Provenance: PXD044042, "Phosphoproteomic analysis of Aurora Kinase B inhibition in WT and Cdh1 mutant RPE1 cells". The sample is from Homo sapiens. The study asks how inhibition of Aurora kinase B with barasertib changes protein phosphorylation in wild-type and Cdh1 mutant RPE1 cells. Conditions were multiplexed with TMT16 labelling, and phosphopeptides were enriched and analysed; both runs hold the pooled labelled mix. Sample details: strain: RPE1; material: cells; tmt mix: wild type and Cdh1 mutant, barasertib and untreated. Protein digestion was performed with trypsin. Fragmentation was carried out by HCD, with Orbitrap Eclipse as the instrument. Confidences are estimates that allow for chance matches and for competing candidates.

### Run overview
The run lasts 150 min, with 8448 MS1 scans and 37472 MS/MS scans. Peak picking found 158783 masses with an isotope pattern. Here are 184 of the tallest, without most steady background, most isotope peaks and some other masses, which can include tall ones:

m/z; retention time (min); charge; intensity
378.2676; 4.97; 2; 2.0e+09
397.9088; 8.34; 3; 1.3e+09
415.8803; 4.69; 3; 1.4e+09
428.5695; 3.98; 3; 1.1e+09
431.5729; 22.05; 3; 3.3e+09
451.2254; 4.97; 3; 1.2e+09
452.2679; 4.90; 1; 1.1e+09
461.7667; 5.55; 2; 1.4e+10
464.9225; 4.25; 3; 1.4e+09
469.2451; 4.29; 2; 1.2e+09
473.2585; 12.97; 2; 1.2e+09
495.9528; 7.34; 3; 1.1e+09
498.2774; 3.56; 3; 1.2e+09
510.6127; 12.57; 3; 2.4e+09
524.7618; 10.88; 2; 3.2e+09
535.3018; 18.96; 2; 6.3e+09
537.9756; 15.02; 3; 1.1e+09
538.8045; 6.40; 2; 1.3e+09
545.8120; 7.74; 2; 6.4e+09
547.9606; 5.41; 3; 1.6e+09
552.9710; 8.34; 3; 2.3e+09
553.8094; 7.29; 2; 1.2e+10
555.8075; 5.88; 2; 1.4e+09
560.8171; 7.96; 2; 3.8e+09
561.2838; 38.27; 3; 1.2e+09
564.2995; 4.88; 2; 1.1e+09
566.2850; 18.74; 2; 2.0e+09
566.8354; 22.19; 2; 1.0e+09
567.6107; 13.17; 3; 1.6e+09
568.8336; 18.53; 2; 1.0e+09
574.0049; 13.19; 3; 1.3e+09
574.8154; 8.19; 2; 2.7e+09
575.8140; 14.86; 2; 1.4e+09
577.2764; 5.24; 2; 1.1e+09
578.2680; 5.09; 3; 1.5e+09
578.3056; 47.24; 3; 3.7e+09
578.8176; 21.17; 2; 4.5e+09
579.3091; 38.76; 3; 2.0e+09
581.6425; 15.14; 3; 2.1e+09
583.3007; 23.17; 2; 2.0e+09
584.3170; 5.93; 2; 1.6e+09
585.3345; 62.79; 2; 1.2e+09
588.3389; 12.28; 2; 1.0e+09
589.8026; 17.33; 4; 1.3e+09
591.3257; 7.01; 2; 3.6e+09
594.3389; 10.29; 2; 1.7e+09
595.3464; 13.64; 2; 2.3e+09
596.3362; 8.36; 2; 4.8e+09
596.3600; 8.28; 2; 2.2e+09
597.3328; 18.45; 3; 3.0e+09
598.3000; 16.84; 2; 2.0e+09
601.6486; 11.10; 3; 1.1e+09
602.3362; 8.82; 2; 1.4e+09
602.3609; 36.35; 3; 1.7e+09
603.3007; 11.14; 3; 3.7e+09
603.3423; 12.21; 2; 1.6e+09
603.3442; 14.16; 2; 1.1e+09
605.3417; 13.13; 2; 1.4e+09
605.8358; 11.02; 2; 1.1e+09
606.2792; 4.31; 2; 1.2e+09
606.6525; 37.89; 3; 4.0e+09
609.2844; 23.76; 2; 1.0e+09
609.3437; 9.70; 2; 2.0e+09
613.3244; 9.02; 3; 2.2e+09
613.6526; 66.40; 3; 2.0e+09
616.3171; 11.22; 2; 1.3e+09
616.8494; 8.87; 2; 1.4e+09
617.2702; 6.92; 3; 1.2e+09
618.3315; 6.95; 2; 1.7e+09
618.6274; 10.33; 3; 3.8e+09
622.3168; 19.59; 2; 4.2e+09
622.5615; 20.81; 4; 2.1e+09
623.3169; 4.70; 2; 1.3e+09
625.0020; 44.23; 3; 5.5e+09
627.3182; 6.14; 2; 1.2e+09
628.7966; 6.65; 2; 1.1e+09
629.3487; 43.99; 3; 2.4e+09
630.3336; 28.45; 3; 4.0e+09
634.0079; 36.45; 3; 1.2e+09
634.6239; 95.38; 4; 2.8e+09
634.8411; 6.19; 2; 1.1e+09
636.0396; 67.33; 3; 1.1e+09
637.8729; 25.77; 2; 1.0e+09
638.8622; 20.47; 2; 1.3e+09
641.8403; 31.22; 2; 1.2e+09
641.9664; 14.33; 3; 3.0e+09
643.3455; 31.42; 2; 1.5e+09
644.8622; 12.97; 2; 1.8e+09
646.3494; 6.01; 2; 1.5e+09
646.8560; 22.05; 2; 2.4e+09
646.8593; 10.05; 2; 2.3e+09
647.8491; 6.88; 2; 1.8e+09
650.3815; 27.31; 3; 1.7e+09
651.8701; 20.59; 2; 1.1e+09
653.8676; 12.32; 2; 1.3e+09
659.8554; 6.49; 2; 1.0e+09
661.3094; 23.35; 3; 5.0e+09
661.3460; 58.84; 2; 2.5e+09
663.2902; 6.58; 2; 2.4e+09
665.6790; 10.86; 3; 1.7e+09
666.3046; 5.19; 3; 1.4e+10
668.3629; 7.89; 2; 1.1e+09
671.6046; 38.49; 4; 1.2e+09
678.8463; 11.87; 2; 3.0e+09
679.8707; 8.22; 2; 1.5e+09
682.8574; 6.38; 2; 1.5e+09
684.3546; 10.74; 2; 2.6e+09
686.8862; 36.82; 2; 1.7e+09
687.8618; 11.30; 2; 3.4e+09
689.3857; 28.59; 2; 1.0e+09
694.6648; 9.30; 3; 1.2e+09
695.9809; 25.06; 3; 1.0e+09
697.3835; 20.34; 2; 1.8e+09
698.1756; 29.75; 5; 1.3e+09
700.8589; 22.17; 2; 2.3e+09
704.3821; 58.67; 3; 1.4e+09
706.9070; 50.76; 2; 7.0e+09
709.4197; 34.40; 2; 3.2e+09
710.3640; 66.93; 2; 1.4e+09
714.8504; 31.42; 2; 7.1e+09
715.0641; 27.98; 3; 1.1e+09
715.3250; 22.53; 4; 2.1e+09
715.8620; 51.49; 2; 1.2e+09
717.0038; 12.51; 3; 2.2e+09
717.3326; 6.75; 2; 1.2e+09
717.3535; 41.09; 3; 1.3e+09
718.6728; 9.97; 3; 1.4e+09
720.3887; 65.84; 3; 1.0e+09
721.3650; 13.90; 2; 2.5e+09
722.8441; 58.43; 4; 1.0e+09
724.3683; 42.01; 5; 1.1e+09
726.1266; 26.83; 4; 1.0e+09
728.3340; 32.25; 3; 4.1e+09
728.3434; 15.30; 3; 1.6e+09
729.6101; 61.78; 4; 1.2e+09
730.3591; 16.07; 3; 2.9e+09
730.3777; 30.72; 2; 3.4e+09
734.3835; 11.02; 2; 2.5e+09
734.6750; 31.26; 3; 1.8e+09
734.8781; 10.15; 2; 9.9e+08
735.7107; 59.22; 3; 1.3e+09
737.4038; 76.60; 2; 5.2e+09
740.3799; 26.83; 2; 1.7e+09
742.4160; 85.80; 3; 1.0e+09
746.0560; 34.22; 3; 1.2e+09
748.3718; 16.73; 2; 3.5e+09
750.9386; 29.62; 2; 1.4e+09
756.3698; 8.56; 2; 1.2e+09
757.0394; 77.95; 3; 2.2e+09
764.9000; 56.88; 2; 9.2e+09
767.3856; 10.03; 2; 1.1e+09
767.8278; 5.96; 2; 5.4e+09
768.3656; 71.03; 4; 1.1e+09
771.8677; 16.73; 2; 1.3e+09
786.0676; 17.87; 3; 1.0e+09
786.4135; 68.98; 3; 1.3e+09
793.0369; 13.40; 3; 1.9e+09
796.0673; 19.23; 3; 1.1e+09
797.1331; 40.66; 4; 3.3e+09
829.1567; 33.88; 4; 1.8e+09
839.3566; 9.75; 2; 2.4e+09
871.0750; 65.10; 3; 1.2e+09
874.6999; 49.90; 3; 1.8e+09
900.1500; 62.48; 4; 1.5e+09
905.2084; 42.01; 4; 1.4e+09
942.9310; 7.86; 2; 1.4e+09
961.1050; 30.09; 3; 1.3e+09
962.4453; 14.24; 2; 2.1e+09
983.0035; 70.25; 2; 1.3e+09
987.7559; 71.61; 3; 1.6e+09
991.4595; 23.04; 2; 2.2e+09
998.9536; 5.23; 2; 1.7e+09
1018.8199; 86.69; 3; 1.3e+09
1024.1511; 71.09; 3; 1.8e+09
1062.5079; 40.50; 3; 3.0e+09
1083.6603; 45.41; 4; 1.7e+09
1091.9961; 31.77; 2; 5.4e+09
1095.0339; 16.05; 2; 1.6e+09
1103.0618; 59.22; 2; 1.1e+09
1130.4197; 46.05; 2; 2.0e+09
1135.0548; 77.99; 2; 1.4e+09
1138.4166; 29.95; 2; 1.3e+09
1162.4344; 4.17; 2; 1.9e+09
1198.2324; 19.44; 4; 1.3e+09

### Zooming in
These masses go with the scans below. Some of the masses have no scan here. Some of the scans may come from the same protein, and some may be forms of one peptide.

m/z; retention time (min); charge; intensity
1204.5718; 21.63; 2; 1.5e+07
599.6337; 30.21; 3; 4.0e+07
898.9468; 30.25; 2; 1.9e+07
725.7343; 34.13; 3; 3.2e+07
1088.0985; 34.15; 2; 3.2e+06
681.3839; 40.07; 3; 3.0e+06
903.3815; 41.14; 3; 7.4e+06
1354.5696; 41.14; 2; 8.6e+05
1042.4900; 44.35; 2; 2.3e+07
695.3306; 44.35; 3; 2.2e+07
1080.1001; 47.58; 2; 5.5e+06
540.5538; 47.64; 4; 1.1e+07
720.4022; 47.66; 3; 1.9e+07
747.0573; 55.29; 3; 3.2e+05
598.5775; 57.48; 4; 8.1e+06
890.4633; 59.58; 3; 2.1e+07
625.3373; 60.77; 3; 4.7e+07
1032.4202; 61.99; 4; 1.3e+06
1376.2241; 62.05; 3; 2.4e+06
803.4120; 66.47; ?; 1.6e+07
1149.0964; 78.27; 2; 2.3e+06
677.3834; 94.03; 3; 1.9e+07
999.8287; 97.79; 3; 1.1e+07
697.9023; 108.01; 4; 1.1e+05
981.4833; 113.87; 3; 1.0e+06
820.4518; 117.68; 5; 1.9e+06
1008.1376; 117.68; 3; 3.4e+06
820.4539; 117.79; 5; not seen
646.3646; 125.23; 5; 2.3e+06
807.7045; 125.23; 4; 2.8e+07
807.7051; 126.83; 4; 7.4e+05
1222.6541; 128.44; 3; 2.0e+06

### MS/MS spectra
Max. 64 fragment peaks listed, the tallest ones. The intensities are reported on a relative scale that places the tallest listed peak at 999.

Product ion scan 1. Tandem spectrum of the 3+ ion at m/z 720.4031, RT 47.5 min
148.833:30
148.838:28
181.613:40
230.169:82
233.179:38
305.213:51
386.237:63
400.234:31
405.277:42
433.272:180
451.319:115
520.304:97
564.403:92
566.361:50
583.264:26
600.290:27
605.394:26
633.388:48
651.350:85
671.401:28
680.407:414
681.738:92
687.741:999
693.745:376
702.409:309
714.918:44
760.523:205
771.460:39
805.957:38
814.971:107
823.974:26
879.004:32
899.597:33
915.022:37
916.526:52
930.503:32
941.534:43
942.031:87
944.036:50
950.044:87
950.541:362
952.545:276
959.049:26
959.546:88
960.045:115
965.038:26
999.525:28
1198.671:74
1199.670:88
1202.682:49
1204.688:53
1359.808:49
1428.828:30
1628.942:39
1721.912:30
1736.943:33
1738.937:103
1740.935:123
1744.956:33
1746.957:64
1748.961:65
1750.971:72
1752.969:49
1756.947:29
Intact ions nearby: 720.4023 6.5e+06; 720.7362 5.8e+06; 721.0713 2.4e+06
Suggested sequence: (tmtpro)-QSLS(ph)PMSQRPVLK(tmtpro) - 99%
From: Protein diaphanous homolog 3 (DIAPH3, Q9NSV4)
Matched peaks:
687.741 precursor-H3PO4^3
680.407 y9^2
702.409 b4-H3PO4
760.523 y4
433.272 b1
451.319 y1
814.971 y12-H3PO4^2
520.304 b2
564.403 y2
651.350 b9-H3PO4^2
305.213 tag ion
566.361 y7^2
1359.808 y9
633.388 b3
714.918 y10-H3PO4^2
405.277 a1
1628.942 y12-H3PO4
771.460 y11-H3PO4^2
805.957 b12-H3PO4^2
899.597 y5-NH3
930.503 b6-H3PO4
1428.828 y10-H3PO4
671.401 y9-H2O^2
600.290 int. PMSQR
605.394 a3

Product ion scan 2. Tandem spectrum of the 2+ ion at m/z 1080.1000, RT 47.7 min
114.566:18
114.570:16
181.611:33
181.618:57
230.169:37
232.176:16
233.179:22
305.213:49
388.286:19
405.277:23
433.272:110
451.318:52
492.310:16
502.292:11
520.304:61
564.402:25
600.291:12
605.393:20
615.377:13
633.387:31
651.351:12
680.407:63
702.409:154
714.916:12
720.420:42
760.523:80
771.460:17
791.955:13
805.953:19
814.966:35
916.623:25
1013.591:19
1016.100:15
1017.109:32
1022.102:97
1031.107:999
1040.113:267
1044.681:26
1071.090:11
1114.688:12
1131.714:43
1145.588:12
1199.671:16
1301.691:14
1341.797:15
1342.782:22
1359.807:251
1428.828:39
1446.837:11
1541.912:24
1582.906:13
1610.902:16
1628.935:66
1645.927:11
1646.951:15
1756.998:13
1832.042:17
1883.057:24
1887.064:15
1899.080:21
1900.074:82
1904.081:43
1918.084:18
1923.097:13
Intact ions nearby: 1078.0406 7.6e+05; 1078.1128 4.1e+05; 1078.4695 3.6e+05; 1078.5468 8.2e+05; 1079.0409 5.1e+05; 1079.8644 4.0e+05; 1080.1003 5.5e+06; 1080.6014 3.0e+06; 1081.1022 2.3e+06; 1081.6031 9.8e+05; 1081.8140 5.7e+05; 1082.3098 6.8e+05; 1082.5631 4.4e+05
Same neutral mass as scan 1, in a different charge state and at about the same time. The peaks in common include scan 1's b1, b2, b3, y1, y2, y4, y9 and y9^2.
Suggested sequence: (tmtpro)-QSLS(ph)PMSQRPVLK(tmtpro) - 99%
From: Protein diaphanous homolog 3 (DIAPH3, Q9NSV4)
Matched peaks:
1031.107 precursor-H3PO4^2
1359.807 y9
702.409 b4-H3PO4
433.272 b1
760.523 y4
1628.935 y12-H3PO4
680.407 y9^2
520.304 b2
451.318 y1
305.213 tag ion
1131.714 y7
1428.828 y10-H3PO4
633.387 b3
1044.681 y6
564.402 y2
916.623 y5
1541.912 y11-H3PO4
405.277 a1
1342.782 y9-NH3
605.393 a3
805.953 b12-H3PO4^2
771.460 y11-H3PO4^2
1610.902 b12-H3PO4
492.310 a2
1341.797 y9-H2O
1301.691 b9-H3PO4
615.377 b3-H2O
651.351 b9-H3PO4^2
1145.588 b8-H3PO4
1114.688 y7-NH3
600.291 int. PMSQR
714.916 y10-H3PO4^2
502.292 b2-H2O
1071.090 precursor-H2O^2

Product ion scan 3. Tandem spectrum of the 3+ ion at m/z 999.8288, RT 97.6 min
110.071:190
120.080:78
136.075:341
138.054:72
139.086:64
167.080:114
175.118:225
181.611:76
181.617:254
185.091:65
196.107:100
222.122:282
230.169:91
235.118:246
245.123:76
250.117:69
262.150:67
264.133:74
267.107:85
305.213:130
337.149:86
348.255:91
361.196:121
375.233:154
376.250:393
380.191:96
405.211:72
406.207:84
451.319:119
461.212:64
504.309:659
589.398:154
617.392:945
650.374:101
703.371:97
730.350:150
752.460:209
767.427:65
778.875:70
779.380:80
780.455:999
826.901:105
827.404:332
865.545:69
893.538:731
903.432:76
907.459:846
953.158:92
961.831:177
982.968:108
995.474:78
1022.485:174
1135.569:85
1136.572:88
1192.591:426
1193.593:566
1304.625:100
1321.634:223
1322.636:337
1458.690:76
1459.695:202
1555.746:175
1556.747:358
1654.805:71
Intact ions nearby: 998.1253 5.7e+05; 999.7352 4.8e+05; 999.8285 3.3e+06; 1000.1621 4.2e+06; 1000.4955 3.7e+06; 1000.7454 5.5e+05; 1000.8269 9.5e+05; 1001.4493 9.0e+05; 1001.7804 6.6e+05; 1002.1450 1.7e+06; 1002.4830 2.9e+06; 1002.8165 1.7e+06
Suggested sequence: (tmtpro)-AQLYLPSTS(ph)PPHEGLDGFAQELSR - 65%; alternatively (tmtpro)-AQLYLPS(ph)TSPPHEGLDGFAQELSR - 20%; alternatively (tmtpro)-AQLYLPST(ph)SPPHEGLDGFAQELSR - 10%
These differ only in where the modification sits.
From: Centrobin (CNTROB, Q8N137)
Matched peaks under the best match:
780.455 b4
617.392 b3
907.459 y8
893.538 b5
504.309 b2
1193.593 y11 isotope
1192.591 y11
376.250 b1
136.075 Y immonium
1322.636 y12 isotope
235.118 int. PH
175.118 y1
1321.634 y12
752.460 a4
110.071 H immonium
1555.746 y14
1022.485 y9
589.398 a3
375.233 y3
305.213 tag ion
167.080 int. PS-H2O
826.901 y15^2
703.371 y6
348.255 a1
1136.572 y10 isotope
267.107 int. HE
1135.569 y10
120.080 F immonium
903.432 b13^2
1458.690 y13
245.123 y2-NH3
405.211 int. QLY
865.545 a5
262.150 y2
185.091 int. PS
461.212 int. PPHE

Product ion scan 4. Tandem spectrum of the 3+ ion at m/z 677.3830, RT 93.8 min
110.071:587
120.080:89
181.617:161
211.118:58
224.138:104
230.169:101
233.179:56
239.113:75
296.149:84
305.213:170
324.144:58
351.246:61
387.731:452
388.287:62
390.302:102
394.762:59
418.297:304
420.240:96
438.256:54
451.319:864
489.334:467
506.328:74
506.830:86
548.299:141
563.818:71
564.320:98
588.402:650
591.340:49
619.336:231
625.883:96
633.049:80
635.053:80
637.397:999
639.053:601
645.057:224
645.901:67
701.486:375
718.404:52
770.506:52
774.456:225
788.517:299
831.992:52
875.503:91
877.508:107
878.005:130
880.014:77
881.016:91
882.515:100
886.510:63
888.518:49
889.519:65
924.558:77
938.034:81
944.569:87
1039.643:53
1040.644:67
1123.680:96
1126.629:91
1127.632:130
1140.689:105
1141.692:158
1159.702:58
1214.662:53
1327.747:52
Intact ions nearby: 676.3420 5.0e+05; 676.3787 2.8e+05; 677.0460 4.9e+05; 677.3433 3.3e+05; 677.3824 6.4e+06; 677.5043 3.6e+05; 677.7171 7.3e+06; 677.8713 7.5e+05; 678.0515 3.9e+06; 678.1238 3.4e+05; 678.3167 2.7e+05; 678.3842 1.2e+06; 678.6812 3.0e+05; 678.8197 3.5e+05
Suggested sequence: (tmtpro)-LAVLSSS(ph)LTHWK(tmtpro) - 60%; alternatively (tmtpro)-LAVLSS(ph)SLTHWK(tmtpro) - 35%
These differ only in where the modification sits.
From: Ragulator complex protein LAMTOR1 (LAMTOR1, Q6IAA8)
Matched peaks under the best match:
637.397 y2
451.319 y1
588.402 b3
110.071 H immonium
489.334 b2
387.731 y3^2
701.486 b4
418.297 b1
788.517 b5
774.456 y3
305.213 tag ion
390.302 a1
875.503 y4
944.569 b7-H3PO4
296.149 int. HW-CO
239.113 int. TH
211.118 int. TH-CO
324.144 int. HW
438.256 y4^2
770.506 b5-H2O

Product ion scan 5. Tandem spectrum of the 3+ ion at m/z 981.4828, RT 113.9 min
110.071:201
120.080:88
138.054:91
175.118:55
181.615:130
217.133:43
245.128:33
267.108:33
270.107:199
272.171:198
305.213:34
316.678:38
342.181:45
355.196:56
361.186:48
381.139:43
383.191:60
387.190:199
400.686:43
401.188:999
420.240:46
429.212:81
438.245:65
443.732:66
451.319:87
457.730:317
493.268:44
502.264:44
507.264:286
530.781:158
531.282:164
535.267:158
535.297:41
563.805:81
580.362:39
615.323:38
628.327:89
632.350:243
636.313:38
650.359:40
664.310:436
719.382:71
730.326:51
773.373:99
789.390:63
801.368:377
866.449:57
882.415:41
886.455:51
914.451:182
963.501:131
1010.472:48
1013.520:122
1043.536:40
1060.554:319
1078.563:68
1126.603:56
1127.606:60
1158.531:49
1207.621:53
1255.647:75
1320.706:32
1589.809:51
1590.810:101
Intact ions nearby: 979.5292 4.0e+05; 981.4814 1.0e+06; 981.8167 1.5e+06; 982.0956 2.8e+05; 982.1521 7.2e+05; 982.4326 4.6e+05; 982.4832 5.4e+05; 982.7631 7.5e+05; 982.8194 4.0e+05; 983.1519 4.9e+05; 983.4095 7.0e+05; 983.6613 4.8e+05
Suggested sequence: (tmtpro)-DDEHIVLEPGDLFPPFSPPPS(ph)PR - 99%
From: Transmembrane protein 94 (TMEM94, Q12767)
Matched peaks:
401.188 b4^2
664.310 b3
801.368 b4
1060.554 y10-H3PO4
457.730 b5^2
507.264 b6^2
632.350 y6-H3PO4
110.071 H immonium
270.107 int. PGD
272.171 y2
914.451 b5
531.282 y10-H3PO4^2 isotope
530.781 y10-H3PO4^2
535.267 b2
963.501 y9-H3PO4
1013.520 b6
773.373 a4
628.327 b8^2
120.080 F immonium
429.212 int. PPFS
563.805 b7^2
1255.647 b8
719.382 y7-H3PO4
438.245 y4-H3PO4
1127.606 b7 isotope
383.191 int. PGDL
866.449 y8-H3PO4
1126.603 b7
175.118 y1
1207.621 y11-H3PO4
730.326 y6
886.455 a5
1589.809 y15-H3PO4
1158.531 y10
420.240 b1
342.181 int. FPP
217.133 int. FP-CO
535.297 y5-H3PO4
636.313 a3
316.678 y6-H3PO4^2
305.213 tag ion
267.108 int. EH
245.128 int. FP
1320.706 y12-H3PO4

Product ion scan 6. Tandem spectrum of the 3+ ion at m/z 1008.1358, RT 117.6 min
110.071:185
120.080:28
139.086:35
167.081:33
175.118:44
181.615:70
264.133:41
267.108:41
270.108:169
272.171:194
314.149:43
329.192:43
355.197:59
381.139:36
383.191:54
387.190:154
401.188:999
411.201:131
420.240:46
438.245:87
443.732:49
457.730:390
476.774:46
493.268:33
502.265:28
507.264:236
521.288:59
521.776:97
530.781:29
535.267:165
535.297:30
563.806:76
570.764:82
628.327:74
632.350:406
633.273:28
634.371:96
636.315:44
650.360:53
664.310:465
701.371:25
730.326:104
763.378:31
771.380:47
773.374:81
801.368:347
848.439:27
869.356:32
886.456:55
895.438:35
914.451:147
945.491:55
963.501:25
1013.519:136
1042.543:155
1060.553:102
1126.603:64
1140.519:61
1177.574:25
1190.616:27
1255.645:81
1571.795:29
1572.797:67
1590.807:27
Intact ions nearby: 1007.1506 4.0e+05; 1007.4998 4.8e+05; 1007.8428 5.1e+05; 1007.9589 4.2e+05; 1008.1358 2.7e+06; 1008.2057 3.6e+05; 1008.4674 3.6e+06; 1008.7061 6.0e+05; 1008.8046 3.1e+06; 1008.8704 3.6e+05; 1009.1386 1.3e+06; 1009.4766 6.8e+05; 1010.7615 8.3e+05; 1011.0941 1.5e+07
Compared with scan 5, the neutral mass is about 79.96 Da heavier. The peaks in common include that scan's b6^2, b7, b7^2, b8, b8^2, y1, y2 and y6.
Suggested sequence: (tmtpro)-DDEHIVLEPGDLFPPFS(ph)PPPS(ph)PR - 99%
From: Transmembrane protein 94 (TMEM94, Q12767)
Matched peaks:
401.188 b4^2
664.310 b3
632.350 y6-H3PO4
457.730 b5^2
801.368 b4
507.264 b6^2
272.171 y2
110.071 H immonium
270.108 int. PGD
535.267 b2
914.451 b5
1013.519 b6
730.326 y6
438.245 y4-H3PO4
570.764 y10-H3PO4^2
773.374 a4
1255.645 b8
563.806 b7^2
628.327 b8^2
1126.603 b7
1140.519 y10-H3PO4
886.456 a5
383.191 int. PGDL
420.240 b1
636.315 a3
175.118 y1
267.108 int. EH
535.297 y5-H3PO4
120.080 F immonium
633.273 y5

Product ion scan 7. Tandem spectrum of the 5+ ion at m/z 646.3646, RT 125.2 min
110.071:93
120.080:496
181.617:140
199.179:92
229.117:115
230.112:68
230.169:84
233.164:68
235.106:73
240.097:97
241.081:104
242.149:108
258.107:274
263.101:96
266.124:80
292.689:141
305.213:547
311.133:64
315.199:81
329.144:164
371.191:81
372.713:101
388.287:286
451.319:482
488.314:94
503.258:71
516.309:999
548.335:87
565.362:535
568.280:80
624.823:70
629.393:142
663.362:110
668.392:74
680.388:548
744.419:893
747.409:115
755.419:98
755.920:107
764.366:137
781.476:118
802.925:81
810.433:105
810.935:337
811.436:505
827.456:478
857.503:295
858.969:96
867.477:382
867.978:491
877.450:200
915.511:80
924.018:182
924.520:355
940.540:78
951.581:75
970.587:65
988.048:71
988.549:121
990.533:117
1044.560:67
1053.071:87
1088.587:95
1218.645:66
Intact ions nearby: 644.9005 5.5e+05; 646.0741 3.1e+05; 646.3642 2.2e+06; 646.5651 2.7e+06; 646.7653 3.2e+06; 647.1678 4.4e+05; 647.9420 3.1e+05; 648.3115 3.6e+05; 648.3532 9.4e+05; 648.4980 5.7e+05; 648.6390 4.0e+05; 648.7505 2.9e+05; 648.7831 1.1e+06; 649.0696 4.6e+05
Suggested sequence: (tmtpro)-PNLDLLEQQHQLIQEALIFDNK(tmtpro) - 99%
From: Alpha-actinin-4 (ACTN4, O43707)
Matched peaks:
516.309 b2
744.419 b4
680.388 y3
305.213 tag ion
565.362 y2
811.436 b11^2 isotope
120.080 F immonium
867.978 b12^2 isotope
451.319 y1
827.456 y4
867.477 b12^2
924.520 b13^2 isotope
810.935 b11^2
857.503 b5
258.107 int. EQ
924.018 b13^2
329.144 int. QEA
629.393 b3
988.549 b14^2 isotope
229.117 int. LD
663.362 y3-NH3
242.149 int. QL
810.433 y4-NH3
240.097 int. EQ-H2O
858.969 b12-NH3^2
263.101 int. FD
488.314 a2
110.071 H immonium
548.335 y2-NH3
371.191 int. LEQ
266.124 int. QH
915.511 b13-NH3^2
940.540 y5
235.106 int. FD-CO
988.048 b14^2
230.112 int. EQ-CO
970.587 b6
311.133 int. QEA-H2O

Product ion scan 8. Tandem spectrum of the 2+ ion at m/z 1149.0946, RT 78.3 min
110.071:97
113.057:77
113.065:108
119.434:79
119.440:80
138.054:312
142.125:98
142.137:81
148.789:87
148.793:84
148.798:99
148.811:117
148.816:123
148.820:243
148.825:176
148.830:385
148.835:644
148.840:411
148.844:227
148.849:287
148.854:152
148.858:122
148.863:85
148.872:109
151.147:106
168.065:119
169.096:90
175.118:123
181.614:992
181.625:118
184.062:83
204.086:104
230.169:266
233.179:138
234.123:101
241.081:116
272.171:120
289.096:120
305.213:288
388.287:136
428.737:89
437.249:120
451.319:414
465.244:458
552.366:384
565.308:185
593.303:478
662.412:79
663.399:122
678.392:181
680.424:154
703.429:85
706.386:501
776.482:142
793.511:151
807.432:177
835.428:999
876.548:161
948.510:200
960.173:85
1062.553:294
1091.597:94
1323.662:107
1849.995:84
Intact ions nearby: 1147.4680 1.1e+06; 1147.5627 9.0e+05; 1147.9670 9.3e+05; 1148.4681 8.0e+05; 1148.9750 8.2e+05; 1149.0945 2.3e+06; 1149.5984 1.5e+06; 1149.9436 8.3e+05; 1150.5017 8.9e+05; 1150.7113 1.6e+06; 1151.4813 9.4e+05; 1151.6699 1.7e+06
Suggested sequence: (tmtpro)-C(cam)QLEINFNT(ph)LQTK(tmtpro) - 99%
From: Alpha-actinin-4 (ACTN4, O43707) (or a close relative)
Matched peaks:
835.428 b4
706.386 b3
593.303 b2
465.244 b1
451.319 y1
552.366 y2
1062.553 b6
305.213 tag ion
948.510 b5
565.308 a2
678.392 a3
807.432 a4
876.548 y5-H3PO4
680.424 y3
793.511 y4
776.482 y4-NH3
663.399 y3-NH3
437.249 a1
1323.662 b8
662.412 y3-H2O

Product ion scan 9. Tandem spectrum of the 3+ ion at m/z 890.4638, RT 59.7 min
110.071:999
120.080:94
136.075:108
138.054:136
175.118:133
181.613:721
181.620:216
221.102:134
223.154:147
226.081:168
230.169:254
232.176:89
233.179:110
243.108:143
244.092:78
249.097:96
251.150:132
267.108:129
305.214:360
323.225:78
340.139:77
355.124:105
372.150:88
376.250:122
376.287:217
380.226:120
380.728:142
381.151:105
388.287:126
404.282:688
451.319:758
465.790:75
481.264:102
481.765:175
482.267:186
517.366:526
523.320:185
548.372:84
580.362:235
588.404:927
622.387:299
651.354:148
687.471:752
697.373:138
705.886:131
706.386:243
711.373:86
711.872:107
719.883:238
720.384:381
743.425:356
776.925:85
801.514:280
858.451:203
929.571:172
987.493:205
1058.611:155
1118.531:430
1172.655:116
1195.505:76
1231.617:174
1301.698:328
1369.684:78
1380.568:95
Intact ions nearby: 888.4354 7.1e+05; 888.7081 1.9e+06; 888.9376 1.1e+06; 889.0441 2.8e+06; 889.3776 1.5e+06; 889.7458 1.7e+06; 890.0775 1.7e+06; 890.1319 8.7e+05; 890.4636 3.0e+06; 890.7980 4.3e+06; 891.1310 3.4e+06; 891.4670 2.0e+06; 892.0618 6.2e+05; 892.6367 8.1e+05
Suggested sequence: (tmtpro)-VLAVNQENEHLMEDYEK(tmtpro) - 99%
From: Alpha-actinin-4 (ACTN4, O43707)
Matched peaks:
110.071 H immonium
588.404 b3
451.319 y1
687.471 b4
404.282 b1
517.366 b2
1118.531 y6
720.384 b10^2 isotope
305.214 tag ion
743.425 y3
1301.698 b9
801.514 b5
719.883 b10^2
580.362 y2
376.287 a1
987.493 y5
858.451 y4
1231.617 y7
929.571 b6
226.081 int. EN-H2O
1058.611 b7
223.154 int. HL-CO
243.108 int. NQ
251.150 int. HL
267.108 int. EH
1172.655 b8
136.075 Y immonium
711.872 b10-NH3^2 isotope
381.151 int. NEH
249.097 int. EH-H2O
372.150 int. NQE
711.373 b10-NH3^2
244.092 int. EN

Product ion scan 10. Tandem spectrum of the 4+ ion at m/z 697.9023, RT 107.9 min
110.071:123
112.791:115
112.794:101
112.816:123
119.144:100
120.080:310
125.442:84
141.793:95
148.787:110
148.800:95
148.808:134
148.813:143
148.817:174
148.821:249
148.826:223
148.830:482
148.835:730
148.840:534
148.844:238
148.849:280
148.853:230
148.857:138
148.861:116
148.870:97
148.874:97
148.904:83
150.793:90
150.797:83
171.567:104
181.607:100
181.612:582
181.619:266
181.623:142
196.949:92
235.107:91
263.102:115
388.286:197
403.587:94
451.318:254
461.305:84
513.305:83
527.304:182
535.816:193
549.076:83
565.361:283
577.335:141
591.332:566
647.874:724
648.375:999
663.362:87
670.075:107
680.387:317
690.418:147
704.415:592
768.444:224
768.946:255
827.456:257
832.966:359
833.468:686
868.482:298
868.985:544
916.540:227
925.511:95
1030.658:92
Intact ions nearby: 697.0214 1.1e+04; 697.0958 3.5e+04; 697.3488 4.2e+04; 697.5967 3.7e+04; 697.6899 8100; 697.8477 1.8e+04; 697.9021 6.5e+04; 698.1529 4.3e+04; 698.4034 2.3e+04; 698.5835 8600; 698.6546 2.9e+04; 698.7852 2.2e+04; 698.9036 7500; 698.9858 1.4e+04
Relative to scan 7, this peptide measures about 439.21 Da lighter. Shared peaks include that scan's y1, y2, y3 and y4. Shifted by that mass, divided by the ion's charge: scan 7's b11^2 to 591.332 (b7^2 here), b12^2 to 647.874 (b8^2 here), b13^2 to 704.415 (b9^2 here), b14^2 to 768.444 (b10^2 here).
Suggested sequence: (tmtpro)-LLEQQHQLIQEALIFDNK(tmtpro) - 99%
From: Alpha-actinin-4 (ACTN4, O43707)
Matched peaks:
648.375 b8^2 isotope
647.874 b8^2
833.468 b11^2 isotope
704.415 b9^2
591.332 b7^2
868.985 b12^2 isotope
832.966 b11^2
680.387 y3
120.080 F immonium
868.482 b12^2
565.361 y2
827.456 y4
768.946 b10^2 isotope
451.318 y1
916.540 b5
768.444 b10^2
527.304 b6^2
110.071 H immonium
663.362 y3-NH3

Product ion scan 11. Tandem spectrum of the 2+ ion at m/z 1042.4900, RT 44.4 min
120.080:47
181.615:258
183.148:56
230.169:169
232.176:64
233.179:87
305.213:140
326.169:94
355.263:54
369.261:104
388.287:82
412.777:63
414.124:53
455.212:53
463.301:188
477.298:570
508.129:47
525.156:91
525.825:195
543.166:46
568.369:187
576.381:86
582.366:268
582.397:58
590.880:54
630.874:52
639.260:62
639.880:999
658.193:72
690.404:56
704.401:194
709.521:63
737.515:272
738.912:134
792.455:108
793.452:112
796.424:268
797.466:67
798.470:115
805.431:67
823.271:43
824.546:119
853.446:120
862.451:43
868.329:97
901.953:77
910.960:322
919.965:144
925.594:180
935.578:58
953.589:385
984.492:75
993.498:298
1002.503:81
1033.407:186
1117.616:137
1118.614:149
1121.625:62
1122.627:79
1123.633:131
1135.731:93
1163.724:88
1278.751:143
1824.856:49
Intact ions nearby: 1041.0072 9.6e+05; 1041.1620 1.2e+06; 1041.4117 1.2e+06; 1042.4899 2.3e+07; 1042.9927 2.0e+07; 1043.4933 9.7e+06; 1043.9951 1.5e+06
Suggested sequence: (tmtpro)-K(tmtpro)SEPLDES(ph)DNDF - 99%
From: Clusterin-associated protein 1 (CLUAP1, Q96AJ1)
Matched peaks:
639.880 b6^2
953.589 b3
910.960 b11-H3PO4^2
993.498 precursor-H3PO4^2
737.515 b1
796.424 b9-H3PO4^2
704.401 b7^2
1033.407 y9-H3PO4
925.594 a3
1278.751 b6
305.213 tag ion
738.912 b8-H3PO4^2
853.446 b10-H3PO4^2
824.546 b2
326.169 int. PLD
1135.731 a5
525.156 int. LDES(ph)
1163.724 b5
709.521 a1
935.578 b3-H2O
455.212 int. EPLD
630.874 b6-H2O^2
120.080 F immonium
823.271 y7-H3PO4

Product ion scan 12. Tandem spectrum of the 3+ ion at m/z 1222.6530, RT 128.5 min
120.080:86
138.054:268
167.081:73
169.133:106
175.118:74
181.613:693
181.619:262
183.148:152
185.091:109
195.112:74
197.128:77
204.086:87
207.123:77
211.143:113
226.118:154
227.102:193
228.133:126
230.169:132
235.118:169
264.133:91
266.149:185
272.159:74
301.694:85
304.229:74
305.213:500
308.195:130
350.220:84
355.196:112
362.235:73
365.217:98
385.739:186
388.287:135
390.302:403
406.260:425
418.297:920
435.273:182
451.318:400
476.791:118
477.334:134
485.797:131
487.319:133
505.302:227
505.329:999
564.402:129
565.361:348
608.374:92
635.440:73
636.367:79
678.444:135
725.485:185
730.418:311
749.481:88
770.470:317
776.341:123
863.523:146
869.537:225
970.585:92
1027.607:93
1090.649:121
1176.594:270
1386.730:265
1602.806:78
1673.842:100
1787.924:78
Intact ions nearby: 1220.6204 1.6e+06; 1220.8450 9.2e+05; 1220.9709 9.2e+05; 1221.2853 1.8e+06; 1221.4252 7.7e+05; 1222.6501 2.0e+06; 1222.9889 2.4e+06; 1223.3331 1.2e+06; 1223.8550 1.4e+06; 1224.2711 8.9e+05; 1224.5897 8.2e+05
Suggested sequence: (tmtpro)-LPPLPS(ph)LTSQPHQVLASEPIPFSDLQQVSR - 65%; alternatively (tmtpro)-LPPLPSLT(ph)SQPHQVLASEPIPFSDLQQVSR - 10%; alternatively (tmtpro)-LPPLPSLTS(ph)QPHQVLASEPIPFSDLQQVSR - 10%
These differ only in where the modification sits.
From: Ragulator complex protein LAMTOR1 (LAMTOR1, Q6IAA8)
Matched peaks under the best match:
418.297 b1
305.213 tag ion
390.302 a1
730.418 y6
1176.594 y10
1386.730 y12
725.485 b4
308.195 int. PPL
1673.842 y15
120.080 F immonium
1602.806 y14
175.118 y1
272.159 int. LAS

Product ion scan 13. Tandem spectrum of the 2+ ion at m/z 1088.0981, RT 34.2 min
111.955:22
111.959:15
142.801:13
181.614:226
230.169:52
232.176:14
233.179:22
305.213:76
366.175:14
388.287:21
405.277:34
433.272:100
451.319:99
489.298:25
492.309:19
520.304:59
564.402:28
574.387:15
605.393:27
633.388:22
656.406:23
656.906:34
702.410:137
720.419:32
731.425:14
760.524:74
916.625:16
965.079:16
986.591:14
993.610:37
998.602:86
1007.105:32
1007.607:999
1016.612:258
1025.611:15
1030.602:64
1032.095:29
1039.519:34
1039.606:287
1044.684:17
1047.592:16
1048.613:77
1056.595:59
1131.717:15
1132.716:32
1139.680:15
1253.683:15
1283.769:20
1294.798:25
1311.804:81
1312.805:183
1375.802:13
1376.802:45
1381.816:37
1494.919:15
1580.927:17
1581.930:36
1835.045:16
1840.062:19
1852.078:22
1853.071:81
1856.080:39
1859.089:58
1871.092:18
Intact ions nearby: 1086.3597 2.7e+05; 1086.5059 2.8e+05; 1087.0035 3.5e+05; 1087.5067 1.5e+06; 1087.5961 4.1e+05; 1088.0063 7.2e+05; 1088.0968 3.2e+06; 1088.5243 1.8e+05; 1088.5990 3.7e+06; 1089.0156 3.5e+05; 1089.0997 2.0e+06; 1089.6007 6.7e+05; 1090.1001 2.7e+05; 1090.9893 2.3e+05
Against scan 1, the neutral mass is about 15.99 Da heavier. Shared peaks include scan 1's b1, b2, b3, y1, y2 and y4. Shifted by that mass: that scan's y9 to 1375.802.
Suggested sequence: (tmtpro)-QSLS(ph)PM(ox)SQRPVLK(tmtpro) - 99%
From: Protein diaphanous homolog 3 (DIAPH3, Q9NSV4)
Matched peaks:
702.410 b4-H3PO4
433.272 b1
451.319 y1
1311.804 y9-CH4SO
305.213 tag ion
760.524 y4
520.304 b2
405.277 a1
564.402 y2
605.393 a3
633.388 b3
492.309 a2
1044.684 y6
916.625 y5
1131.717 y7
1375.802 y9

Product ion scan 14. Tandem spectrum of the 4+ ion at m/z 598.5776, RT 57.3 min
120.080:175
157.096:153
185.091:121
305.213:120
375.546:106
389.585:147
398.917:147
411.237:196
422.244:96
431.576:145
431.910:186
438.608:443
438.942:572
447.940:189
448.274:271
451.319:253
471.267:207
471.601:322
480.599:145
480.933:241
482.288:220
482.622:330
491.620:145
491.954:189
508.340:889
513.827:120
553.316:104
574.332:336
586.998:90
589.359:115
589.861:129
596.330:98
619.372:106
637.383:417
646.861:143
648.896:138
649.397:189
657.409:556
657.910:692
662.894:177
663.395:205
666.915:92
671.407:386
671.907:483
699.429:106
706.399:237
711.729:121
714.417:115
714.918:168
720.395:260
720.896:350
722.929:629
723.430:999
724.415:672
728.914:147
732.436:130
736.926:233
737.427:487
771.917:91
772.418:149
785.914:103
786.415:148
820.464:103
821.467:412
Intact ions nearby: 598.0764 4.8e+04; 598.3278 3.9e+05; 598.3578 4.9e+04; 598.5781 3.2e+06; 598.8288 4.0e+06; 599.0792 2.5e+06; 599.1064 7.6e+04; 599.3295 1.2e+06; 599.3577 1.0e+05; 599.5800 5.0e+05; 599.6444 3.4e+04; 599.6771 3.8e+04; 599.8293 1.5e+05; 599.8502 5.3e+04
Suggested sequence: (tmtpro)-LRLS(ph)NRPAFMPSEGK(tmtpro) - 70%; alternatively (tmtpro)-LRIS(ph)NRPAFMPSEGK(tmtpro) - 25%
The sequence fits with Ile and with Leu.
From: Alpha-actinin-4 (ACTN4, O43707) (or a close relative)
Matched peaks under the best match:
508.340 y2
724.415 y4
671.907 b9-H3PO4^2 isotope
637.383 y3
821.467 y5
671.407 b9-H3PO4^2
720.896 b9^2 isotope
720.395 b9^2
451.319 y1
480.933 b9^3 isotope
706.399 y4-H2O
736.926 b10-H3PO4^2
411.237 y5^2
431.910 b8^3 isotope
120.080 F immonium
786.415 b10^2 isotope
480.599 b9^3
431.576 b8^3
646.861 b8^2
305.213 tag ion
513.827 b6-H3PO4^2
619.372 y3-H2O
375.546 b6^3
785.914 b10^2

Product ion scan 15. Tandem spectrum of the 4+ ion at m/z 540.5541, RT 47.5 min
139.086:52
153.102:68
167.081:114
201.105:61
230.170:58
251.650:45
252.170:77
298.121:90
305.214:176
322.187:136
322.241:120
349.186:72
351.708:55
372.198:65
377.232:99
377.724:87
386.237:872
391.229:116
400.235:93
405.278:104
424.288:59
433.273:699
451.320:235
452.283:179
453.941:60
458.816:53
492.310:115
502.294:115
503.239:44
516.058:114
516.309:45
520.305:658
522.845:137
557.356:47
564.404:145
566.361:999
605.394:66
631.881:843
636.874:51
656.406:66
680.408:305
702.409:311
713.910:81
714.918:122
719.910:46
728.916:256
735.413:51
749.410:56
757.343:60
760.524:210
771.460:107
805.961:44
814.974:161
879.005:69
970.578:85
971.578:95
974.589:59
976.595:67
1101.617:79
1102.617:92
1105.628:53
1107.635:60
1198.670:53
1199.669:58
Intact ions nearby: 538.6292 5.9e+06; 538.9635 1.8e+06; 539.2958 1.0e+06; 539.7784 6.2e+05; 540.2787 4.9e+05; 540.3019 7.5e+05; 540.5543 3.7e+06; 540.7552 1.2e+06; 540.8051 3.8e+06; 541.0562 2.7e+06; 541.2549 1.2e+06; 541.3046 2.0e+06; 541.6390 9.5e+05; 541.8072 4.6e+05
The same neutral mass as scan 1, at another charge and at about the same time. Recurring here: scan 1's b1, b2, y1, y2, y4, y7^2 and y9^2.
Suggested sequence: (tmtpro)-QSLS(ph)PMSQRPVLK(tmtpro) - 99%
From: Protein diaphanous homolog 3 (DIAPH3, Q9NSV4)
Matched peaks:
566.361 y7^2
631.881 y8^2
433.273 b1
520.305 b2
702.409 b4-H3PO4
680.408 y9^2
451.320 y1
760.524 y4
305.214 tag ion
814.974 y12-H3PO4^2
564.404 y2
522.845 y6^2
714.918 y10-H3PO4^2
492.310 a2
502.294 b2-H2O
516.058 precursor-H3PO4^4
771.460 y11-H3PO4^2
405.278 a1
605.394 a3
372.198 int. SQR
453.941 y9^3
749.410 b11-H3PO4^2
458.816 y5^2
557.356 y7-H2O^2
516.309 precursor-H3PO4^4 isotope
503.239 int. MSQR
805.961 b12-H3PO4^2

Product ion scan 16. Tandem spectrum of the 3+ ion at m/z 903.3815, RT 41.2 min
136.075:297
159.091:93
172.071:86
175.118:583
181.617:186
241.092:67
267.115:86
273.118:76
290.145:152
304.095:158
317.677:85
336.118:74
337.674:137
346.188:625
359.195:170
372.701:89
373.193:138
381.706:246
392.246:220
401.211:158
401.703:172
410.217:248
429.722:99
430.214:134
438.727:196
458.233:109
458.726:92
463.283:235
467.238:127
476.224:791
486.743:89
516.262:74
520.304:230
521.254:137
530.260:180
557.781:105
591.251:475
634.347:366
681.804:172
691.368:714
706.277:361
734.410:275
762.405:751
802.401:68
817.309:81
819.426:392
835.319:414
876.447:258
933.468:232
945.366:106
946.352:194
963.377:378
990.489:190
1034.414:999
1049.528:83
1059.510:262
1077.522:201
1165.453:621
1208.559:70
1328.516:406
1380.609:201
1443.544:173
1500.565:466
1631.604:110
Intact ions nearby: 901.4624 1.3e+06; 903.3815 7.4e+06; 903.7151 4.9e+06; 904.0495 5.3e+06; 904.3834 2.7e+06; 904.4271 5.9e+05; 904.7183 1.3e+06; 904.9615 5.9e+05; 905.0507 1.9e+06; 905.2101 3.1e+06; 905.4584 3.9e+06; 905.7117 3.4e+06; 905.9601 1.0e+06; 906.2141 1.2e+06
Suggested sequence: (tmtpro)-SAGNGAGGGGSMGDYMAQEDDWDR - 99%
From: Alpha-actinin-4 (ACTN4, O43707)
Matched peaks:
1034.414 y8
476.224 y3
762.405 b6
691.368 b5
1165.453 y9
175.118 y1
591.251 y4
1500.565 y12
835.319 y6
1328.516 y10
819.426 b7
963.377 y7
634.347 b4
706.277 y5
136.075 Y immonium
734.410 a6
1059.510 b11-H2O
876.447 b8
463.283 b2
933.468 b9
520.304 b3
392.246 b1
1077.522 b11
1380.609 b14
946.352 y7-NH3
990.489 b10
1443.544 y11
304.095 int. MGD
290.145 y2
1631.604 y13
159.091 W immonium
172.071 int. GN
1049.528 a11
817.309 y6-H2O
273.118 y2-NH3
336.118 int. GDY
1208.559 b12
802.401 b7-NH3

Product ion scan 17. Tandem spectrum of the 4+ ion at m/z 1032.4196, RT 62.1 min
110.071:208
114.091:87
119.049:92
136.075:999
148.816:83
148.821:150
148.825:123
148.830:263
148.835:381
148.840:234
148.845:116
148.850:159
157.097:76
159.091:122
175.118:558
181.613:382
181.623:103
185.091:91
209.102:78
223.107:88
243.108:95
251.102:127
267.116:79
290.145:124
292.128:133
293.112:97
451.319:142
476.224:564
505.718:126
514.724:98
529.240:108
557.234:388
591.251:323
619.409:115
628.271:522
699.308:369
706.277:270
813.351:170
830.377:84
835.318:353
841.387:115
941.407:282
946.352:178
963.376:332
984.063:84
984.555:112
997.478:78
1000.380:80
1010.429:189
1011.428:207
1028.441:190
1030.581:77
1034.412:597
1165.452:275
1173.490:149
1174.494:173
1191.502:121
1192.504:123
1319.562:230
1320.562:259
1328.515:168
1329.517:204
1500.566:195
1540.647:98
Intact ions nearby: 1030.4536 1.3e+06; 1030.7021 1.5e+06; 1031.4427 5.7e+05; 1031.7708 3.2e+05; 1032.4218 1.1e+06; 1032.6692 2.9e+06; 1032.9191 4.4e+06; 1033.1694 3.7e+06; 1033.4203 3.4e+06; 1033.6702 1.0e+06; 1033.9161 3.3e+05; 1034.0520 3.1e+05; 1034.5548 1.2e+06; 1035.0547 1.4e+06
Compared with scan 16, the neutral mass is about 1418.53 Da heavier. Recurring here: scan 16's y4, y5, y6, y7, y8, y9, y10 and y12.
Suggested sequence: (ac)-VDYHAANQSYQYGPSSAGNGAGGGGSMGDYMAQEDDWDR - 99%
From: Alpha-actinin-4 (ACTN4, O43707)
Matched peaks:
136.075 Y immonium
1034.412 y8
476.224 y3
175.118 y1
628.271 b5
557.234 b4
699.308 b6
835.318 y6
963.376 y7
591.251 y4
941.407 b8
1165.452 y9
706.277 y5
1320.562 b11 isotope
1319.562 b11
110.071 H immonium
1011.428 b9-H2O isotope
1329.517 y10 isotope
1500.566 y12
1028.441 b9
1010.429 b9-H2O
946.352 y7-NH3
1174.494 b10-H2O isotope
813.351 b7
1328.515 y10
1173.490 b10-H2O
292.128 int. YQ
251.102 int. SY
505.718 b9-H2O^2
290.145 y2
1192.504 b10 isotope
159.091 W immonium
1191.502 b10
529.240 a4
514.724 b9^2
243.108 int. NQ
185.091 int. PS
223.107 int. SY-CO
114.091 a1
1000.380 y19-H2O^2
209.102 int. HA
157.097 int. PS-CO

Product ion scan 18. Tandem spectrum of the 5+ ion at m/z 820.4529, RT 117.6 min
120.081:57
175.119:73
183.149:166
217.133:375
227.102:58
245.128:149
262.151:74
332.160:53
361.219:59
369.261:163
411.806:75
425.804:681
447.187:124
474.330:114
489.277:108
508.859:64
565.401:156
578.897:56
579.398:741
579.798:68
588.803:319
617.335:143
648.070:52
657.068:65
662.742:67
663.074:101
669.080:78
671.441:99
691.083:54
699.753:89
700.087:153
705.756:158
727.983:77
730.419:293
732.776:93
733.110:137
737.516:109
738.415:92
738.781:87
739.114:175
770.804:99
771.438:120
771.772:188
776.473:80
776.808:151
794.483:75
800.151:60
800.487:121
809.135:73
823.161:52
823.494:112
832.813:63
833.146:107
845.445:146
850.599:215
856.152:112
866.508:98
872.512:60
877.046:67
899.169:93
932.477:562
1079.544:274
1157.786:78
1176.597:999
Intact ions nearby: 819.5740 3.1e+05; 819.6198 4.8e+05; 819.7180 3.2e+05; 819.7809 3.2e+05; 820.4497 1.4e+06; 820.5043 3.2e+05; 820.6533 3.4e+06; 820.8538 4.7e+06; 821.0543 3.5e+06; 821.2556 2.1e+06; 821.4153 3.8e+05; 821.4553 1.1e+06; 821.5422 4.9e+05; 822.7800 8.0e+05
Suggested sequence: (tmtpro)-K(tmtpro)LPPLPSLTS(ph)QPHQVLASEPIPFSDLQQVSR - 55%; alternatively (tmtpro)-K(tmtpro)LPPLPSLT(ph)SQPHQVLASEPIPFSDLQQVSR - 25%; alternatively (tmtpro)-K(tmtpro)LPPLPSLTSQPHQVLAS(ph)EPIPFSDLQQVSR - 10%
These differ only in where the modification sits.
From: Ragulator complex protein LAMTOR1 (LAMTOR1, Q6IAA8)
Matched peaks under the best match:
1176.597 y10
579.398 b5^2
425.804 b2^2
932.477 y8
217.133 int. PF-CO
588.803 y10^2
730.419 y6
1079.544 y9
850.599 b2
771.772 b15^3 isotope
369.261 b1^2
245.128 int. PF
845.445 y7
617.335 y5
447.187 int. PFSD
771.438 b15^3
474.330 b3^2
737.516 b1
489.277 y4
833.146 b17^3 isotope
671.441 b7^2
738.415 b14^3
1157.786 b5
727.983 b8^2
262.151 y2
809.135 b16^3
175.119 y1
579.798 y10-H2O^2
877.046 b11-H3PO4^2
832.813 b17^3
361.219 y3
227.102 int. EP
120.081 F immonium
332.160 int. PFS

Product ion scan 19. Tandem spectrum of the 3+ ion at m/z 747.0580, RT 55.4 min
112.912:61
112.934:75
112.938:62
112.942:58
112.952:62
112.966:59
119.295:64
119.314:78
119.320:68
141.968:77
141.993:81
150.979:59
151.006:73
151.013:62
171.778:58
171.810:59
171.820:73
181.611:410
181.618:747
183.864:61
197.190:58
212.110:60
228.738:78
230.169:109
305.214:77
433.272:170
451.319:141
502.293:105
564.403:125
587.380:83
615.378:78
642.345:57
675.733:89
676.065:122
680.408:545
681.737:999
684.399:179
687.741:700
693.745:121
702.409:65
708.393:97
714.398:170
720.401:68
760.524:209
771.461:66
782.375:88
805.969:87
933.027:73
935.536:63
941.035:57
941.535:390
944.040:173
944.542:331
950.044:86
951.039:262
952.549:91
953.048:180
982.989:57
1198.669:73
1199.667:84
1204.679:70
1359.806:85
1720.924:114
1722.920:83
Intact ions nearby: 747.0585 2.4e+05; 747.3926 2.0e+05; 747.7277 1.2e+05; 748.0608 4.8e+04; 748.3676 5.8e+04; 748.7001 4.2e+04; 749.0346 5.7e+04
Relative to scan 1, the neutral mass is about 79.96 Da heavier. Recurring here: scan 1's b1, y1, y2, y4, y9 and y9^2.
Suggested sequence: (tmtpro)-QS(ph)LS(ph)PMSQRPVLK(tmtpro) - 98%
From: Protein diaphanous homolog 3 (DIAPH3, Q9NSV4)
Matched peaks:
680.408 y9^2
760.524 y4
714.398 precursor-H3PO4^3
433.272 b1
451.319 y1
564.403 y2
502.293 b2-H3PO4
782.375 b4-H3PO4
1359.806 y9
615.378 b3-H3PO4
305.214 tag ion
771.461 y11-H3PO4^2

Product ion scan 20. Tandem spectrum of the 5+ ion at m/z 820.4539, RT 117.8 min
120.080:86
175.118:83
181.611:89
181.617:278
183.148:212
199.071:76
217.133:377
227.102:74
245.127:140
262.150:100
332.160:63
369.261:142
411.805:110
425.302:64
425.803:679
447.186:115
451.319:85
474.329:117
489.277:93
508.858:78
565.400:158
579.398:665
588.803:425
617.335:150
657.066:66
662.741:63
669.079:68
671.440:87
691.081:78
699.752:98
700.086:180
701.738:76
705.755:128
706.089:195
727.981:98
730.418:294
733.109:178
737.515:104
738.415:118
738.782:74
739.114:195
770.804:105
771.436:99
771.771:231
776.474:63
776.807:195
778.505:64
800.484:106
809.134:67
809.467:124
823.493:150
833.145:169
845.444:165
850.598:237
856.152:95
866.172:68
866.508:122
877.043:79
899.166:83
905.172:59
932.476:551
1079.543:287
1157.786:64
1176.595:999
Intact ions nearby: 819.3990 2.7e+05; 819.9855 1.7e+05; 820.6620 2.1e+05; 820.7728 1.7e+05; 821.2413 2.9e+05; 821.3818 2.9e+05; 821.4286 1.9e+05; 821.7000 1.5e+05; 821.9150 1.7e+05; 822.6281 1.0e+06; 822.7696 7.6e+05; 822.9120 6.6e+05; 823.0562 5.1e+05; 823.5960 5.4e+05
Suggested sequence: (tmtpro)-K(tmtpro)LPPLPSLTS(ph)QPHQVLASEPIPFSDLQQVSR - 70%; alternatively (tmtpro)-K(tmtpro)LPPLPSLTSQPHQVLAS(ph)EPIPFSDLQQVSR - 20%; alternatively (tmtpro)-K(tmtpro)LPPLPSLT(ph)SQPHQVLASEPIPFSDLQQVSR - 5%
These differ only in where the modification sits.
From: Ragulator complex protein LAMTOR1 (LAMTOR1, Q6IAA8)
Matched peaks under the best match:
1176.595 y10
425.803 b2^2
579.398 b5^2
932.476 y8
588.803 y10^2
217.133 int. PF-CO
730.418 y6
1079.543 y9
850.598 b2
771.771 b15^3 isotope
845.444 y7
617.335 y5
369.261 b1^2
245.127 int. PF
809.467 b16^3 isotope
738.415 b14^3
474.329 b3^2
447.186 int. PFSD
737.515 b1
262.150 y2
771.436 b15^3
727.981 b8^2
489.277 y4
671.440 b7^2
120.080 F immonium
175.118 y1
877.043 b11-H3PO4^2
227.102 int. EP
809.134 b16^3
1157.786 b5
778.505 b9^2
332.160 int. PFS

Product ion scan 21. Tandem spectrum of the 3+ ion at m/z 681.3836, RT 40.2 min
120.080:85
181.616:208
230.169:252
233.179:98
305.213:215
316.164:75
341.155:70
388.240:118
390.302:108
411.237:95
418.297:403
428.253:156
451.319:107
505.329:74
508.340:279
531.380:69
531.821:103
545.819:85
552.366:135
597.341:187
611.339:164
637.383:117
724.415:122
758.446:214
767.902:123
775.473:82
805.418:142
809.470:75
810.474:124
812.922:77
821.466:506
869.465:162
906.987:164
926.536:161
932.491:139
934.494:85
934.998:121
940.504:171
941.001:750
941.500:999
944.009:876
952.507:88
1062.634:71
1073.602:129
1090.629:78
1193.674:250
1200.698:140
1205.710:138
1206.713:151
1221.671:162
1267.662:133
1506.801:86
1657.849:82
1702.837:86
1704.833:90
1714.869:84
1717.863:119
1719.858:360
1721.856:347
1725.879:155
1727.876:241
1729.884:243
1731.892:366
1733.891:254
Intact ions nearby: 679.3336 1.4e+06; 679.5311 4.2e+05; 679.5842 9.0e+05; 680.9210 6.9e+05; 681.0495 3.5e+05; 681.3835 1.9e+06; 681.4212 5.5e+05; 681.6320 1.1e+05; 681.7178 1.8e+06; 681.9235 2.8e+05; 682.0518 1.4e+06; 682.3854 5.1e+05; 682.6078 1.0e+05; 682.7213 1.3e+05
Suggested sequence: (tmtpro)-LSNRPAFMPSEGK(tmtpro) - 70%; alternatively (tmtpro)-ISNRPAFMPSEGK(tmtpro) - 25%
The sequence fits with Ile and with Leu.
From: Alpha-actinin-4 (ACTN4, O43707) (or a close relative)
Matched peaks under the best match:
821.466 y5
418.297 b1
508.340 y2
1193.674 a8
305.213 tag ion
758.446 b4-NH3
611.339 b8^2
1221.671 b8
926.536 b6-NH3
428.253 b5-NH3^2
1267.662 y9
1073.602 b7-NH3
767.902 b11^2
724.415 y4
388.240 b4^2
637.383 y3
390.302 a1
451.319 y1
411.237 y5^2
952.507 y6
545.819 b7^2
934.494 y6-H2O
120.080 F immonium
775.473 b4
1090.629 b7
812.922 y12^2
316.164 int. PAF
505.329 b2
1062.634 a7

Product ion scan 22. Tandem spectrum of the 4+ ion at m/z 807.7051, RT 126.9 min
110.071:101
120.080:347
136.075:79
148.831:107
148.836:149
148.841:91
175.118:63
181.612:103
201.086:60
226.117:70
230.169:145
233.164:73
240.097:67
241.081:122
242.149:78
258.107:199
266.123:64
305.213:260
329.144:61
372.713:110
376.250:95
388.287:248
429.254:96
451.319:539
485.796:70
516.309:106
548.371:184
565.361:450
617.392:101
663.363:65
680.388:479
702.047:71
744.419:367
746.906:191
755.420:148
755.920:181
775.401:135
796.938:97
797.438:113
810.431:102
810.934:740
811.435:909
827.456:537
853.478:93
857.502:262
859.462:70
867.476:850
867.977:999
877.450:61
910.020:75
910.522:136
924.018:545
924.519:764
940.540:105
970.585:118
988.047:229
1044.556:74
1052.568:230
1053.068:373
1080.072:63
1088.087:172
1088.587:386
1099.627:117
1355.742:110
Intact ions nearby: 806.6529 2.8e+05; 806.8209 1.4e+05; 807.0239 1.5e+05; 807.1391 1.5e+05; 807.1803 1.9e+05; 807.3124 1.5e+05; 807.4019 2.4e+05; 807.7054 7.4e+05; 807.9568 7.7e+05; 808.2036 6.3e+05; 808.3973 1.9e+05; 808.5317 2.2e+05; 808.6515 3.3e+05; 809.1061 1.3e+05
The same neutral mass as scan 7, at another charge, but 2 min later. Recurring here: that scan's b12^2, b13^2, b14^2, y1, y2, y3, y4 and y5.
Suggested sequence: (tmtpro)-PNLDLLEQQHQLIQEALIFDNK(tmtpro) - 99%
From: Alpha-actinin-4 (ACTN4, O43707)
Matched peaks:
867.977 b12^2 isotope
811.435 b11^2 isotope
867.476 b12^2
924.519 b13^2 isotope
810.934 b11^2
924.018 b13^2
451.319 y1
827.456 y4
680.388 y3
565.361 y2
1088.587 b16^2 isotope
1053.068 b15^2 isotope
744.419 b4
120.080 F immonium
857.502 b5
305.213 tag ion
1052.568 b15^2
988.047 b14^2
258.107 int. EQ
746.906 b10^2
1088.087 b16^2
970.585 b6
1099.627 b7
1355.742 b9
516.309 b2
940.540 y5
810.431 y4-NH3
110.071 H immonium
242.149 int. QL
240.097 int. EQ-H2O
663.363 y3-NH3
266.123 int. QH
329.144 int. QEA
201.086 int. EA

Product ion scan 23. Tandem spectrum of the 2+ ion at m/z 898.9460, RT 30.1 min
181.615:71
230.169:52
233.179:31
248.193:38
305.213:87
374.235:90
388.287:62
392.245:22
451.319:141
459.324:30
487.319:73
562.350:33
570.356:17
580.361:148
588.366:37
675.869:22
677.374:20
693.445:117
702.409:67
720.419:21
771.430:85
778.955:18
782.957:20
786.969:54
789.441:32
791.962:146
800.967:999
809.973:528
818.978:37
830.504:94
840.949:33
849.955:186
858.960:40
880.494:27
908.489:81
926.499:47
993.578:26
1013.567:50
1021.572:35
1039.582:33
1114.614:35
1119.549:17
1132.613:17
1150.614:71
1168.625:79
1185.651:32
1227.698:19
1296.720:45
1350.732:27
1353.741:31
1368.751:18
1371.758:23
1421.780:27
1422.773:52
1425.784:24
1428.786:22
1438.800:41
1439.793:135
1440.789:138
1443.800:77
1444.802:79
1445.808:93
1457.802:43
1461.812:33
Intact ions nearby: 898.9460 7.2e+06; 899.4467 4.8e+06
Suggested sequence: (tmtpro)-S(ph)LTNS(ph)HLEK(tmtpro) - 98%
From: Sodium-coupled neutral amino acid symporter 1 (SLC38A1, Q9H2H9)
Matched peaks:
849.955 precursor-H3PO4^2
580.361 y2
451.319 y1
693.445 y3
830.504 y4
305.213 tag ion
487.319 b2-H3PO4
702.409 b4-H3PO4
1013.567 y6-H3PO4
588.366 b3-H3PO4
1114.614 y7-H3PO4
562.350 y2-H2O
1227.698 y8-H3PO4
1119.549 b7-H3PO4

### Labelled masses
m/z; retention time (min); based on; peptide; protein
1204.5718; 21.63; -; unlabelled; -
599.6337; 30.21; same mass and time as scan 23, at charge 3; (tmtpro)-S(ph)LTNS(ph)HLEK(tmtpro); SLC38A1
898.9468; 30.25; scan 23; (tmtpro)-S(ph)LTNS(ph)HLEK(tmtpro); SLC38A1
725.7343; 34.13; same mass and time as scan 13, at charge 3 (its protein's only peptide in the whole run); (tmtpro)-QSLS(ph)PM(ox)SQRPVLK(tmtpro); DIAPH3 (rests on one peptide)
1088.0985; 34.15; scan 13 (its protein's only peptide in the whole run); (tmtpro)-QSLS(ph)PM(ox)SQRPVLK(tmtpro); DIAPH3 (rests on one peptide)
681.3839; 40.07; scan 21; (tmtpro)-LSNRPAFMPSEGK(tmtpro) (I or L uncertain); ACTN4 (or a close relative)
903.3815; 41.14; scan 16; (tmtpro)-SAGNGAGGGGSMGDYMAQEDDWDR; ACTN4
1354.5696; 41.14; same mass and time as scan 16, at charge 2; (tmtpro)-SAGNGAGGGGSMGDYMAQEDDWDR; ACTN4
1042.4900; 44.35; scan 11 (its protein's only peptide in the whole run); (tmtpro)-K(tmtpro)SEPLDES(ph)DNDF; CLUAP1 (rests on one peptide)
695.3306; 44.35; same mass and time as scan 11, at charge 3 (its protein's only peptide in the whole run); (tmtpro)-K(tmtpro)SEPLDES(ph)DNDF; CLUAP1 (rests on one peptide)
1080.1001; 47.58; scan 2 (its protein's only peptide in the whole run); (tmtpro)-QSLS(ph)PMSQRPVLK(tmtpro); DIAPH3 (rests on one peptide)
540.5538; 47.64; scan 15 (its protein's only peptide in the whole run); (tmtpro)-QSLS(ph)PMSQRPVLK(tmtpro); DIAPH3 (rests on one peptide)
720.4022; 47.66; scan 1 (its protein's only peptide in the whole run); (tmtpro)-QSLS(ph)PMSQRPVLK(tmtpro); DIAPH3 (rests on one peptide)
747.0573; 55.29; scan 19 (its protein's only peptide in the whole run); (tmtpro)-QS(ph)LS(ph)PMSQRPVLK(tmtpro); DIAPH3 (rests on one peptide)
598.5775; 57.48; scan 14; (tmtpro)-LRLS(ph)NRPAFMPSEGK(tmtpro) (I or L uncertain); ACTN4 (or a close relative)
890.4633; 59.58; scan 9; (tmtpro)-VLAVNQENEHLMEDYEK(tmtpro); ACTN4
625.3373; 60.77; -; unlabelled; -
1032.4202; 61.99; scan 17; (ac)-VDYHAANQSYQYGPSSAGNGAGGGGSMGDYMAQEDDWDR; ACTN4
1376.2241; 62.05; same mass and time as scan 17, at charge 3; (ac)-VDYHAANQSYQYGPSSAGNGAGGGGSMGDYMAQEDDWDR; ACTN4
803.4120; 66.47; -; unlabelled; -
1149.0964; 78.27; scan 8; (tmtpro)-C(cam)QLEINFNT(ph)LQTK(tmtpro); ACTN4 (or a close relative)
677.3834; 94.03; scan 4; (tmtpro)-LAVLSSS(ph)LTHWK(tmtpro) (site uncertain); LAMTOR1
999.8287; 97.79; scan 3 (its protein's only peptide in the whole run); (tmtpro)-AQLYLPSTS(ph)PPHEGLDGFAQELSR (site uncertain); CNTROB (rests on one peptide)
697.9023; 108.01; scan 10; (tmtpro)-LLEQQHQLIQEALIFDNK(tmtpro); ACTN4
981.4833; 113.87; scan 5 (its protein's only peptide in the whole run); (tmtpro)-DDEHIVLEPGDLFPPFSPPPS(ph)PR; TMEM94 (rests on one peptide)
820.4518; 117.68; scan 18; (tmtpro)-K(tmtpro)LPPLPSLTS(ph)QPHQVLASEPIPFSDLQQVSR (site uncertain); LAMTOR1
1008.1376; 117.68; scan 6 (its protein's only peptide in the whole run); (tmtpro)-DDEHIVLEPGDLFPPFS(ph)PPPS(ph)PR; TMEM94 (rests on one peptide)
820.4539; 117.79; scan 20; (tmtpro)-K(tmtpro)LPPLPSLTS(ph)QPHQVLASEPIPFSDLQQVSR (site uncertain); LAMTOR1
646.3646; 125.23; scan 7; (tmtpro)-PNLDLLEQQHQLIQEALIFDNK(tmtpro); ACTN4
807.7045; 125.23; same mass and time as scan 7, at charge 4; (tmtpro)-PNLDLLEQQHQLIQEALIFDNK(tmtpro); ACTN4
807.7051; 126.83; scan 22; (tmtpro)-PNLDLLEQQHQLIQEALIFDNK(tmtpro); ACTN4
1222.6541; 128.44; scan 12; (tmtpro)-LPPLPS(ph)LTSQPHQVLASEPIPFSDLQQVSR (site uncertain); LAMTOR1

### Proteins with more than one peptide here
- Scans 4, 12, 18 and 20: 3 peptides of Ragulator complex protein LAMTOR1 (LAMTOR1, Q6IAA8). These scans cover residues 92-134 of its 161 residues.
- Scans 7, 8, 9, 10, 14, 16, 17, 21 and 22: 8 peptides of Alpha-actinin-4 (ACTN4, O43707). These scans cover residues 2-40, 284-300, 351-378 and 702-723 of its 911 residues. 3 of the peptides could also come from a close relative.